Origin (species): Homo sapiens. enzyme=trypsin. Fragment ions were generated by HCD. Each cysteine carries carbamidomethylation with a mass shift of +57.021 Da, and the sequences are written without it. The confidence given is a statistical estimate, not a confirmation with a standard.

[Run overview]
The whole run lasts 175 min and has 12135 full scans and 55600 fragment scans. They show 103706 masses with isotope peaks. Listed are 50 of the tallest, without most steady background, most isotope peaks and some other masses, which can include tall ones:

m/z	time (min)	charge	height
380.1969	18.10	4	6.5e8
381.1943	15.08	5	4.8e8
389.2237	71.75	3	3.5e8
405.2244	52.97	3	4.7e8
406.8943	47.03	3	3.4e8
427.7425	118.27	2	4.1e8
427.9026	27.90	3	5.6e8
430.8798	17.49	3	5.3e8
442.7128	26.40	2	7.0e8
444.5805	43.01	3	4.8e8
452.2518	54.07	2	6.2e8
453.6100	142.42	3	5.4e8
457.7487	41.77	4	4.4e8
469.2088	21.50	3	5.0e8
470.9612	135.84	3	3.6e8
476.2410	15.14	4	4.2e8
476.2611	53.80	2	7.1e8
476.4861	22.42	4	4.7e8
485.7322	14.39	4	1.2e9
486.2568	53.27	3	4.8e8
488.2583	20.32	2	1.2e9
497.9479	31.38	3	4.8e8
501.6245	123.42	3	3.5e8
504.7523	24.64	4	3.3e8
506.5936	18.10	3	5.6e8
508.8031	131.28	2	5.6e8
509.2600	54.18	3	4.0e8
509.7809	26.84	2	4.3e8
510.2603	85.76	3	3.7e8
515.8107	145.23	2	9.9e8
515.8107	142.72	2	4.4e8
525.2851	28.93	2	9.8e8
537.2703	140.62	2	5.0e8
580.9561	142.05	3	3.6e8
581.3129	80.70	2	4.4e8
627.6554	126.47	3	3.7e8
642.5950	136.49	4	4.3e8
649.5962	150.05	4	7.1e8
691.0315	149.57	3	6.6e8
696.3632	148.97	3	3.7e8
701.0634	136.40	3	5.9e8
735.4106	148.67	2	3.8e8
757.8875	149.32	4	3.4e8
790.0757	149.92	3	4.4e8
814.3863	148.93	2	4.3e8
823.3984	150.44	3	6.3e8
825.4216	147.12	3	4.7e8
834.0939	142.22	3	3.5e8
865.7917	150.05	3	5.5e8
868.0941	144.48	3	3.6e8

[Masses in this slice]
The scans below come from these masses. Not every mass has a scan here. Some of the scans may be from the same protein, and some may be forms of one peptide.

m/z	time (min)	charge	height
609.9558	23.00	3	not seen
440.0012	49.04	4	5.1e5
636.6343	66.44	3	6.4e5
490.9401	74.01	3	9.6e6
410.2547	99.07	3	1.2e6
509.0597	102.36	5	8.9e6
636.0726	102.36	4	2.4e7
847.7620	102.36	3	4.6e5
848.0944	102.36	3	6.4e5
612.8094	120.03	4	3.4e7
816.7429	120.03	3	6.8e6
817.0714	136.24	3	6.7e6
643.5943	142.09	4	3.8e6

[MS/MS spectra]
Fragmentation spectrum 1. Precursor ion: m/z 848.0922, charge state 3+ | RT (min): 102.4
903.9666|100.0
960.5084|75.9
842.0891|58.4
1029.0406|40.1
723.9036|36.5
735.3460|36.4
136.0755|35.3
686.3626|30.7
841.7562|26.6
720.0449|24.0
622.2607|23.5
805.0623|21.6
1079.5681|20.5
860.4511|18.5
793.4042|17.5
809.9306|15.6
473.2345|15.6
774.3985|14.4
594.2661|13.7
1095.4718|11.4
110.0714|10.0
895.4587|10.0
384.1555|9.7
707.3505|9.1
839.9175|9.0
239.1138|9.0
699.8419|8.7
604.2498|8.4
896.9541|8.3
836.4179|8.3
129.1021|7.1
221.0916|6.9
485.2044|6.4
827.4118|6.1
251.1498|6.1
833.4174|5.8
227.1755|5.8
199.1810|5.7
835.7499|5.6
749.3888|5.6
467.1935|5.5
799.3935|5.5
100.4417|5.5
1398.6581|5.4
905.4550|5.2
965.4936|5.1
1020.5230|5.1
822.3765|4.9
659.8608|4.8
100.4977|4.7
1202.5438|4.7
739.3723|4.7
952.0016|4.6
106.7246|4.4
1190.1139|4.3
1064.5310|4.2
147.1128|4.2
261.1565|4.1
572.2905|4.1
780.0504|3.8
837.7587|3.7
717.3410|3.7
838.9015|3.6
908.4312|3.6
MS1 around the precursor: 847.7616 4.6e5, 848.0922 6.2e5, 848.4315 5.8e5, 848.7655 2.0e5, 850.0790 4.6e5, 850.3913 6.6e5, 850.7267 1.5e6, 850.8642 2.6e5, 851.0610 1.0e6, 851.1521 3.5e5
Ranking:
1. YGYTHLSTGDLLRSEVSSGSARGK at M+1, probability 0.90
Peak assignments: immonium H at 110.0714 | y1-H2O at 129.1021 | immonium Y at 136.0755 | y1 at 147.1128 | internal-LL-CO at 199.1810 | b2 at 221.0916 | internal-LL at 227.1755 | internal-TH at 239.1138 | internal-HL at 251.1498 | b3 at 384.1555 | b4-H2O at 467.1935 | b4 at 485.2044 | a5 at 594.2661 | b5-H2O at 604.2498 | b5 at 622.2607 | a6 at 707.3505 | b6-H2O at 717.3410 | y21+++ at 720.0449 | y14++ at 723.9036 | b6 at 735.3460 | b13++ at 739.3723 | y8 at 749.3888 | y22+++ at 774.3985 | y23+++ at 793.4042 | y16++ at 809.9306 | b7 at 822.3765 | b15-NH3++ at 838.9015 | precursor-H2O+++ at 841.7562 | precursor-NH3+++ at 842.0891 | y17++ at 860.4511 | y18-NH3++ at 895.4587 | y18++ at 903.9666 | y19-NH3++ at 952.0016 | y19++ at 960.5084 | y20-NH3++ at 1020.5230 | y20++ at 1029.0406 | y11 at 1064.5310 | y21++ at 1079.5681 | b10 at 1095.4718

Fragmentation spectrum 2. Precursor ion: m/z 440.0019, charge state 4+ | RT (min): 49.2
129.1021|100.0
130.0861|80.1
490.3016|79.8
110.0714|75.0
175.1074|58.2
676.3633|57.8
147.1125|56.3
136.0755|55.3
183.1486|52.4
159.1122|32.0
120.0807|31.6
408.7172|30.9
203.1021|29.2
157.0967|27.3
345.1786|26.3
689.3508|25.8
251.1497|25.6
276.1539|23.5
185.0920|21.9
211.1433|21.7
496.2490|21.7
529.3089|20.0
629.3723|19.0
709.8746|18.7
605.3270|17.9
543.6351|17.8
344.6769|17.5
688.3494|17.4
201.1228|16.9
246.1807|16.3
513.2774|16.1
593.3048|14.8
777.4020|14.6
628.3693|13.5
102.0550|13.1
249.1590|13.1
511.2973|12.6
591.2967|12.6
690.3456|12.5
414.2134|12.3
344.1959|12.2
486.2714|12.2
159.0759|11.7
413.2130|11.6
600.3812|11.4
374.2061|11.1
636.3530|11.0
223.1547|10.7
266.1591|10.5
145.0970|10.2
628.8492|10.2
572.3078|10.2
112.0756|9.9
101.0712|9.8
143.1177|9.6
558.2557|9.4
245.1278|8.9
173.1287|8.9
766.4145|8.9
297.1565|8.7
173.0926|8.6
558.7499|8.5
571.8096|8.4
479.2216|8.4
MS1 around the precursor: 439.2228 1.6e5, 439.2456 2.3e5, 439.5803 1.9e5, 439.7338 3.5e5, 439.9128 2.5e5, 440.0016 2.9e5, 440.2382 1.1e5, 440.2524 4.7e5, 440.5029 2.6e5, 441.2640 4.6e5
Ranking:
1. KPLYLHLHQTLHKE, probability 0.90
Peak assignments: immonium Q at 101.0712 | immonium E at 102.0550 | immonium H at 110.0714 | immonium Y at 136.0755 | y2 at 276.1539 | y3 at 413.2130 | y13+++ at 543.6351 | y9++ at 571.8096 | y9++ M+1 at 572.3078 | y11++ at 709.8746 | y12++ at 766.4145

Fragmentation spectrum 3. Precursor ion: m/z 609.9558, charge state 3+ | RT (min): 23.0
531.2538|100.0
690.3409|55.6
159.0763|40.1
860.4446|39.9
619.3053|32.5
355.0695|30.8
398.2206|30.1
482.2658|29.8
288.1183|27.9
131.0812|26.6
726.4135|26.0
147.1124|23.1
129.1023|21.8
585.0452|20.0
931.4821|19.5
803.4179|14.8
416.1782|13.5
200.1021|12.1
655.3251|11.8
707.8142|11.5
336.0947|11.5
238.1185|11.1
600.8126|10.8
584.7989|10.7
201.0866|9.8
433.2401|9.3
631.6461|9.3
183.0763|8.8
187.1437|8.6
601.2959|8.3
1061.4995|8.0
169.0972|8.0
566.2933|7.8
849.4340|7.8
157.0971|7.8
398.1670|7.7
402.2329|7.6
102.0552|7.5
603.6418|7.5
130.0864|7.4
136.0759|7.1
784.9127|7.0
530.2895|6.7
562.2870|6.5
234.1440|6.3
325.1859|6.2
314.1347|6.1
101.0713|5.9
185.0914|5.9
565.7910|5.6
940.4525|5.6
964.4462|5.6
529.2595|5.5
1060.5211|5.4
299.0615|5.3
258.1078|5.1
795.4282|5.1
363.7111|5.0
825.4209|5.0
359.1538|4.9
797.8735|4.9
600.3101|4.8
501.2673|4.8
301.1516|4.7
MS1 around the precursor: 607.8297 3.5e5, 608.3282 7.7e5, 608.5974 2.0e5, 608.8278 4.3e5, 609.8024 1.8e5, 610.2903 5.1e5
Ranking: unknown

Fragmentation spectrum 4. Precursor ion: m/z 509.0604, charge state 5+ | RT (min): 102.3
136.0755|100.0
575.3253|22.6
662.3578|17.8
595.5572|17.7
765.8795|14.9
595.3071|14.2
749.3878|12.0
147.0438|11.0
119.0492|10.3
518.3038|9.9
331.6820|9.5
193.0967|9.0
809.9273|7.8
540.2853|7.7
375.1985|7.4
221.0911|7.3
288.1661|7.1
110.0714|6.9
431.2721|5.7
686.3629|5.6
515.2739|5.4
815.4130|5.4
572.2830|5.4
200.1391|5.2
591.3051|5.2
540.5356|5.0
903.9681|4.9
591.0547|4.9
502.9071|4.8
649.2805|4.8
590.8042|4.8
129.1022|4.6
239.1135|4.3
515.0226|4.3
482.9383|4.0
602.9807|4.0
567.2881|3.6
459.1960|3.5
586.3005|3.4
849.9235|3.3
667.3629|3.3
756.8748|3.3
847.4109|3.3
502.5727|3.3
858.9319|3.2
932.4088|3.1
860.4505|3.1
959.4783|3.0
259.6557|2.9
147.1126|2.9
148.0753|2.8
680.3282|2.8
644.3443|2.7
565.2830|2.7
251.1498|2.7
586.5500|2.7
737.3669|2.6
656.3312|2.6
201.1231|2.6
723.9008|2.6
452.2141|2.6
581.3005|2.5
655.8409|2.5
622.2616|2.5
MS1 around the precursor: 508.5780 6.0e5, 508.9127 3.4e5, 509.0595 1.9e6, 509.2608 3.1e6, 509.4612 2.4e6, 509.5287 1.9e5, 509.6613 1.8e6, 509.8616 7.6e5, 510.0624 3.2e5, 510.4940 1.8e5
Ranking:
1. YGYTHLSTGDLLRSEVSSGSARGK, probability 0.99
Peak assignments: immonium H at 110.0714 | y1-H2O at 129.1022 | immonium Y at 136.0755 | y1 at 147.1126 | a2 at 193.0967 | internal-LS at 201.1231 | b2 at 221.0911 | internal-TH at 239.1135 | internal-HL at 251.1498 | y5++ at 259.6557 | y6++ at 288.1661 | y7++ at 331.6820 | y8++ at 375.1985 | y4 at 431.2721 | internal-GYTH at 459.1960 | y14+++ at 482.9383 | y5 at 518.3038 | y16+++ at 540.2853 | y6 at 575.3253 | y18+++ at 602.9807 | b5 at 622.2616 | y7-H2O at 644.3443 | y7 at 662.3578 | y13++ at 667.3629 | y20+++ at 686.3629 | y14++ at 723.9008 | y8 at 749.3878 | y16++ at 809.9273 | b15++ at 847.4109 | y17++ at 860.4505 | y18++ at 903.9681

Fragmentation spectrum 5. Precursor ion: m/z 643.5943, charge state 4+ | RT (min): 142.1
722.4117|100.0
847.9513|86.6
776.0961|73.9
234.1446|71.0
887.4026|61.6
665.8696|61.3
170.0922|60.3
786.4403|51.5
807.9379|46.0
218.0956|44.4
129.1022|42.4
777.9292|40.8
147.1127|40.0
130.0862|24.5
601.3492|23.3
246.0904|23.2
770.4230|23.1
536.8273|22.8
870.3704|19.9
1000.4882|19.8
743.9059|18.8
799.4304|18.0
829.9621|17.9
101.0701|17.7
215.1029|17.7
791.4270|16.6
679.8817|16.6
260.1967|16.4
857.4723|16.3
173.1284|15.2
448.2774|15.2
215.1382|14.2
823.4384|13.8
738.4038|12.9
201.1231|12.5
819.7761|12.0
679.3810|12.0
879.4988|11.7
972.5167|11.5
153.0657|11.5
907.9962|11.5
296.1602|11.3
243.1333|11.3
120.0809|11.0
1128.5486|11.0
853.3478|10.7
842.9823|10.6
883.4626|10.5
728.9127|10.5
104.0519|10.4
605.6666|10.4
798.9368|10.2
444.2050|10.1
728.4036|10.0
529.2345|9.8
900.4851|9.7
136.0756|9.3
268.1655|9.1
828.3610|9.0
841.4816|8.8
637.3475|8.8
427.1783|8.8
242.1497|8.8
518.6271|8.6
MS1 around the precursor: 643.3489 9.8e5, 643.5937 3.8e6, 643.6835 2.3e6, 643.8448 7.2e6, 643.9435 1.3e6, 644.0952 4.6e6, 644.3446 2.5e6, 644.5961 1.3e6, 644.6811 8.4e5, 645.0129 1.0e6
Ranking:
1. NMIREQDLQLEELRQQVSTLK, probability 0.99
Peak assignments: immonium Q at 101.0701 | immonium M at 104.0519 | y1-H2O at 129.1022 | y1-NH3 at 130.0862 | y1 at 147.1127 | internal-TL at 215.1382 | a2 at 218.0956 | internal-LQ at 242.1497 | internal-LE at 243.1333 | b2 at 246.0904 | y2 at 260.1967 | b7++ at 444.2050 | y4 at 448.2774 | internal-REQD at 529.2345 | y9++ at 536.8273 | y10++ at 601.3492 | y11++ at 665.8696 | y12++ at 722.4117 | y18+++ at 738.4038 | y19+++ at 776.0961 | y13-NH3++ at 777.9292 | y13++ at 786.4403 | y20+++ at 819.7761 | y14++ at 842.9823 | b7-NH3 at 870.3704 | b7 at 887.4026 | b8 at 1000.4882 | b9 at 1128.5486

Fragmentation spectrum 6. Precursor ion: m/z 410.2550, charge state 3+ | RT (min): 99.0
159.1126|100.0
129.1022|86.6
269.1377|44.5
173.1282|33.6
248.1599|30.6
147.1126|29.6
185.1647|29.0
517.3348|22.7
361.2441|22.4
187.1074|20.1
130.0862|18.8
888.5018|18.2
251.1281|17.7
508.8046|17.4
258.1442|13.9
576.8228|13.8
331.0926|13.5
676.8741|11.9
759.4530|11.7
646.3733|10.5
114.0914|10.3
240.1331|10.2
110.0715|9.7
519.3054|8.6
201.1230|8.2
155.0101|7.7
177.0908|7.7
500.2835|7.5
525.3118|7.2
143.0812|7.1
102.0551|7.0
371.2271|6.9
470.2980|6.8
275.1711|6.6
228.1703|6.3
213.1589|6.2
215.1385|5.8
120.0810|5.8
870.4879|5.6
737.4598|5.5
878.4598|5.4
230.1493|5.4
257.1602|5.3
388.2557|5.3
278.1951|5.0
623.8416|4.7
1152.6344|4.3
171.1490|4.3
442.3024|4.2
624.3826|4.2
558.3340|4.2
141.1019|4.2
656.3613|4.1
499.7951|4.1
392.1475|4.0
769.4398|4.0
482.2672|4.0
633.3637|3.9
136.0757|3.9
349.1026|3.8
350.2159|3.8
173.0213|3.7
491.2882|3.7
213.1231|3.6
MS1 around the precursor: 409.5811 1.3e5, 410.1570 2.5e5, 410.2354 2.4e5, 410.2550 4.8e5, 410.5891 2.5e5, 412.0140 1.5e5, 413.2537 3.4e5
Ranking:
1. LVKELEGVITK, probability 0.99
Peak assignments: immonium E at 102.0551 | y1-H2O at 129.1022 | y1-NH3 at 130.0862 | y1 at 147.1126 | a2 at 185.1647 | b2 at 213.1589 | y2-H2O at 230.1493 | y2 at 248.1599 | y3 at 361.2441 | y7-H2O++ at 371.2271 | y4-H2O at 442.3024 | b4 at 470.2980 | y9-H2O++ at 499.7951 | y9-NH3++ at 500.2835 | y9++ at 508.8046 | y5 at 517.3348 | y10++ at 558.3340 | y6 at 646.3733 | y7 at 759.4530 | b7 at 769.4398 | y8-H2O at 870.4879 | y8 at 888.5018
Probable co-eluting peptide: SVVSLDGDKLVHIQK (4+, m/z 410.24): b2 at 187.1074 | y2 at 275.1711 | y3 at 388.2557 | y4 at 525.3118 | y5 at 624.3826 | y6 at 737.4598 | y10 at 1152.6344

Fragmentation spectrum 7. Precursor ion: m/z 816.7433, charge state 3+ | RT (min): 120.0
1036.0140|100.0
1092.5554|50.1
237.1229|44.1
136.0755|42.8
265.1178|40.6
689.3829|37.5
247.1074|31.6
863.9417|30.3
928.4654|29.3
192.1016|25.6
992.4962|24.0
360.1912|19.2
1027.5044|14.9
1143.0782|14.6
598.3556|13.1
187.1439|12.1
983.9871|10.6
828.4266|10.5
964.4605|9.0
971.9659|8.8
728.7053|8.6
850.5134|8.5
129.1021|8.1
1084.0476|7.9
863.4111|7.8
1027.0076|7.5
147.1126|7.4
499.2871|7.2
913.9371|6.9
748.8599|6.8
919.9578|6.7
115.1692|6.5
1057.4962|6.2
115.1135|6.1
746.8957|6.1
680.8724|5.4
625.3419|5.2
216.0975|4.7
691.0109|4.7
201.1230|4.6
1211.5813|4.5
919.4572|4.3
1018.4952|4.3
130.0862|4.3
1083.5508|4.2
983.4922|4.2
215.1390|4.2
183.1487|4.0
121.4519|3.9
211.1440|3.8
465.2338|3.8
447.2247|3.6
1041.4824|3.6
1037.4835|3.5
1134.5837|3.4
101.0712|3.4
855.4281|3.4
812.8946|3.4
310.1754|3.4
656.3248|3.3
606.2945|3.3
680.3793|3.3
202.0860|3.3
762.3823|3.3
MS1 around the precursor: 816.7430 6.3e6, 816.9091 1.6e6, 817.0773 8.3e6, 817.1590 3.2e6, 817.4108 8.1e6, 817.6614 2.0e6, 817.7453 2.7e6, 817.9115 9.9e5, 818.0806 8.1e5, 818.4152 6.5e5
Ranking:
1. YTISQEAYDQRQDTVRSFLK, probability 0.99
Peak assignments: immonium Q at 101.0712 | y1-H2O at 129.1021 | y1-NH3 at 130.0862 | immonium Y at 136.0755 | y1 at 147.1126 | internal-TI-CO at 187.1439 | internal-IS at 201.1230 | internal-TI at 215.1390 | internal-SQ at 216.0975 | a2 at 237.1229 | b2-H2O at 247.1074 | b2 at 265.1178 | b3-H2O at 360.1912 | b4-H2O at 447.2247 | b4 at 465.2338 | y11-H2O++ at 680.3793 | y11-NH3++ at 680.8724 | y11++ at 689.3829 | y17+++ at 691.0109 | y18+++ at 728.7053 | y12++ at 746.8957 | y19+++ at 762.3823 | y13++ at 828.4266 | y7 at 850.5134 | y14-NH3++ at 855.4281 | y14++ at 863.9417 | y15-H2O++ at 919.4572 | y15-NH3++ at 919.9578 | y15++ at 928.4654 | y16-H2O++ at 983.4922 | y16-NH3++ at 983.9871 | y16++ at 992.4962 | y17-H2O++ at 1027.0076 | y17-NH3++ at 1027.5044 | y17++ at 1036.0140 | y18-H2O++ at 1083.5508 | y18-NH3++ at 1084.0476 | y18++ at 1092.5554 | y19++ at 1143.0782
Probable co-eluting peptide: VDKGVVPLAGTDGETTTQGLDGLSERCAQYK (4+, m/z 817.16): y2 at 310.1754 | b5 at 499.2871 | b6 at 598.3556 | y8 at 1041.4824 | y10 at 1211.5813

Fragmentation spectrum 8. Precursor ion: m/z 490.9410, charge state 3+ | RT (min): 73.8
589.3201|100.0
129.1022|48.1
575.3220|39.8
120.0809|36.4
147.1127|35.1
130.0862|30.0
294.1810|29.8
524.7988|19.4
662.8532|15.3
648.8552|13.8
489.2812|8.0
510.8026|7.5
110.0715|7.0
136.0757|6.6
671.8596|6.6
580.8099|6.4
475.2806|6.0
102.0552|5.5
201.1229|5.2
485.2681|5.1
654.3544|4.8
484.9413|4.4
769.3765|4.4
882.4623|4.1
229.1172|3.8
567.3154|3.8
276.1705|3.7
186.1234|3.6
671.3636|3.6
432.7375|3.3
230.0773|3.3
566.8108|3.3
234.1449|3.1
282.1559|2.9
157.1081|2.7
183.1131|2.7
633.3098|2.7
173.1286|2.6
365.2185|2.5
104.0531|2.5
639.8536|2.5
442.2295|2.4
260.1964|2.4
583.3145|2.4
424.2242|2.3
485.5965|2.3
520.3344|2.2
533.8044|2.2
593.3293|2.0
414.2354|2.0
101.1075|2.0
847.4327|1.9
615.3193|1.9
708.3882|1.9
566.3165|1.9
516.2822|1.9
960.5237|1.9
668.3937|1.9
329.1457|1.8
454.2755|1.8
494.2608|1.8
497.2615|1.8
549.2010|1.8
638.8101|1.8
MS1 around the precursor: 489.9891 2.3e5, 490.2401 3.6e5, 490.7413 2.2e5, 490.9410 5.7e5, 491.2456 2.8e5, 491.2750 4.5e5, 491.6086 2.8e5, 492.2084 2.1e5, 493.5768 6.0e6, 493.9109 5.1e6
Ranking:
1. RYSRSLTIAEFK, probability 0.99
Peak assignments: immonium K at 101.1075 | immonium E at 102.0552 | immonium F at 120.0809 | y1-H2O at 129.1022 | y1-NH3 at 130.0862 | immonium Y at 136.0757 | y1 at 147.1127 | internal-SL-CO at 173.1286 | internal-SL-H2O at 183.1131 | internal-SL at 201.1229 | y2-H2O at 276.1705 | b4++ at 282.1559 | y2 at 294.1810 | b7-NH3++ at 424.2242 | b7++ at 432.7375 | precursor-H2O+++ at 484.9413 | precursor-NH3+++ at 485.2681 | b8++ at 489.2812 | y4 at 494.2608 | b9-NH3++ at 516.2822 | b9++ at 524.7988 | y10-H2O++ at 567.3154 | b10-NH3++ at 580.8099 | b10++ at 589.3201 | b5-NH3 at 633.3098 | y11-H2O++ at 648.8552 | b11++ at 662.8532 | y6 at 708.3882 | b8-NH3 at 960.5237

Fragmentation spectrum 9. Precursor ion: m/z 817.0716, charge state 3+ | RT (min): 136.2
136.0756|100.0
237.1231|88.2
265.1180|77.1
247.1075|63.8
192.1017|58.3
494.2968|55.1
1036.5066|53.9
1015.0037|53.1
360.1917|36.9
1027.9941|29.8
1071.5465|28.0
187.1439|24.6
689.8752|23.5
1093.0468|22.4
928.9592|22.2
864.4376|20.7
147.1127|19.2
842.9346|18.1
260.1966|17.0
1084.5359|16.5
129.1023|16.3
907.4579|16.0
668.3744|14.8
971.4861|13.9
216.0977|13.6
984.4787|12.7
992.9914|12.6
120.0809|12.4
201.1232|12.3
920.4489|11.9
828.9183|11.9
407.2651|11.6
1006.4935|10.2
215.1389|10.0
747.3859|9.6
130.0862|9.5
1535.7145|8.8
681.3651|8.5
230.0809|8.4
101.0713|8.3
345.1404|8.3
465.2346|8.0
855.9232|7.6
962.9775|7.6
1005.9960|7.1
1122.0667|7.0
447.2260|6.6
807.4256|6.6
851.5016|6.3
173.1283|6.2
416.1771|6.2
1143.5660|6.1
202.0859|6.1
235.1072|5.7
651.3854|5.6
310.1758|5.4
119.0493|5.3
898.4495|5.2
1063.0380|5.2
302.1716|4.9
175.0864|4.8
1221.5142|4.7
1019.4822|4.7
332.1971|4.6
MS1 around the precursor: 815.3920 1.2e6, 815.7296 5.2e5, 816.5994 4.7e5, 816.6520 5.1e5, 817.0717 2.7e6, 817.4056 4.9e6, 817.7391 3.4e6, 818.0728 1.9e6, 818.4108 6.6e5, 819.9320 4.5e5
Against scan 7, the neutral mass is about 0.98 Da heavier. The peaks in common include scan 7's b2, b4 and y1. Moved by the same mass, divided by the ion's charge: scan 7's y7 to 851.5016, y11++ to 689.8752, y12++ to 747.3859, y13++ to 828.9183, y14++ to 864.4376.
Ranking:
1. YTISQEAYDQRQDTVR[Deamidated]SFLK, probability 0.90
Peak assignments: immonium Q at 101.0713 | immonium F at 120.0809 | y1-H2O at 129.1023 | y1-NH3 at 130.0862 | immonium Y at 136.0756 | y1 at 147.1127 | internal-IS-CO at 173.1283 | internal-TI-CO at 187.1439 | internal-IS at 201.1232 | internal-TI at 215.1389 | internal-SQ at 216.0977 | internal-AY at 235.1072 | a2 at 237.1231 | b2-H2O at 247.1075 | y2 at 260.1966 | b2 at 265.1180 | internal-TIS at 302.1716 | internal-SQE at 345.1404 | b3-H2O at 360.1917 | y3 at 407.2651 | internal-SQEA at 416.1771 | b4-H2O at 447.2260 | b4 at 465.2346 | y4 at 494.2968 | y5 at 651.3854 | y11-NH3++ at 681.3651 | y11++ at 689.8752 | y12++ at 747.3859 | y13++ at 828.9183 | y7 at 851.5016 | y14-NH3++ at 855.9232 | y14++ at 864.4376 | y15-NH3++ at 920.4489 | y15++ at 928.9592 | y16-NH3++ at 984.4787 | y16++ at 992.9914 | y17-NH3++ at 1027.9941 | y17++ at 1036.5066 | y18-NH3++ at 1084.5359 | y18++ at 1093.0468 | y19++ at 1143.5660

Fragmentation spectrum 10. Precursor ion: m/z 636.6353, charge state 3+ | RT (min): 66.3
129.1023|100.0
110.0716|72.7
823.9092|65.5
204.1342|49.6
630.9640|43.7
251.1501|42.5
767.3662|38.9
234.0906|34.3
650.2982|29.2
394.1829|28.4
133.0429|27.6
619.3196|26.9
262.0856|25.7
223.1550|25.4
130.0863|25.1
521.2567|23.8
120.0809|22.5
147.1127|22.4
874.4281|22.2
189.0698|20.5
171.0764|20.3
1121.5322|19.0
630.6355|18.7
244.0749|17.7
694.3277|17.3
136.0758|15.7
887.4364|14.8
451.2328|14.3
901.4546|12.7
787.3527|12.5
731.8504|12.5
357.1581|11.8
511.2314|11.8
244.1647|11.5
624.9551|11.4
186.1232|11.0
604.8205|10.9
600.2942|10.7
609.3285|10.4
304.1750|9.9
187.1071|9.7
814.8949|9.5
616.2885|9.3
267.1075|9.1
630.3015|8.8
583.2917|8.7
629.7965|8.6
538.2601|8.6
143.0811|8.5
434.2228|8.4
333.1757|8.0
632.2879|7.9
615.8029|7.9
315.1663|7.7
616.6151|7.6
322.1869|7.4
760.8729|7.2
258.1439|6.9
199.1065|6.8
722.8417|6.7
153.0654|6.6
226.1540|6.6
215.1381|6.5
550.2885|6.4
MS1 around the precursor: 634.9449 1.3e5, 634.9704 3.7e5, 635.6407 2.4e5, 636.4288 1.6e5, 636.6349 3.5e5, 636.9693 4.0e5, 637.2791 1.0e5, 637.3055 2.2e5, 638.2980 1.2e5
Ranking:
1. CTLAARVDSFHESTEGK, probability 0.99
Peak assignments: immonium H at 110.0716 | immonium F at 120.0809 | y1-H2O at 129.1023 | y1-NH3 at 130.0863 | a1 at 133.0429 | internal-AA at 143.0811 | y1 at 147.1127 | y2-H2O at 186.1232 | y2-NH3 at 187.1071 | y2 at 204.1342 | internal-TL at 215.1381 | a2 at 234.0906 | b2-H2O at 244.0749 | b2 at 262.0856 | internal-HE at 267.1075 | y3-H2O at 315.1663 | y3 at 333.1757 | b3-H2O at 357.1581 | y7++ at 394.1829 | y4 at 434.2228 | y9++ at 511.2314 | y5 at 521.2567 | y16+++ at 583.2917 | b11++ at 629.7965 | b11++ M+1 at 630.3015 | precursor-H2O+++ at 630.6355 | precursor-NH3+++ at 630.9640 | y6-H2O at 632.2879 | y6 at 650.2982 | b12++ at 694.3277 | y13-H2O++ at 722.8417 | y13++ at 731.8504 | y14++ at 767.3662 | y7 at 787.3527 | y15-H2O++ at 814.8949 | y15++ at 823.9092 | y16++ at 874.4281 | b8 at 887.4364 | b10 at 1121.5322

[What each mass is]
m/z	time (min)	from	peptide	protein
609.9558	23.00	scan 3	unknown	-
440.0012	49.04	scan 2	KPLYLHLHQTLHKE	AIDA
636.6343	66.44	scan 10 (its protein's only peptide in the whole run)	CTLAARVDSFHESTEGK	PRPF31 (rests on one peptide)
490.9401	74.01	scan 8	RYSRSLTIAEFK	TBCB
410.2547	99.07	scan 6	LVKELEGVITK	USO1
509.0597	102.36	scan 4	YGYTHLSTGDLLRSEVSSGSARGK	AK1
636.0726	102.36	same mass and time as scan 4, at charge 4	YGYTHLSTGDLLRSEVSSGSARGK	AK1
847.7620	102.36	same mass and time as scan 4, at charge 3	YGYTHLSTGDLLRSEVSSGSARGK	AK1
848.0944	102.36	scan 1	YGYTHLSTGDLLRSEVSSGSARGK at M+1	AK1
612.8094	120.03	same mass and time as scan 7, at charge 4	YTISQEAYDQRQDTVRSFLK	TBCB
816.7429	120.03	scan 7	YTISQEAYDQRQDTVRSFLK	TBCB
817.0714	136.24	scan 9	YTISQEAYDQRQDTVR[Deamidated]SFLK	TBCB
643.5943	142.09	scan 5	NMIREQDLQLEELRQQVSTLK	USO1

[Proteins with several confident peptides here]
- Scans 5 and 6: 2 peptides of General vesicular transport factor p115 (USO1, O60763). These scans cover residues 616-626 and 657-677 of its 962 residues.
- Scans 7, 8 and 9: 2 peptides of Tubulin-folding cofactor B (TBCB, Q99426). These scans cover residues 27-38 and 107-126 of its 244 residues.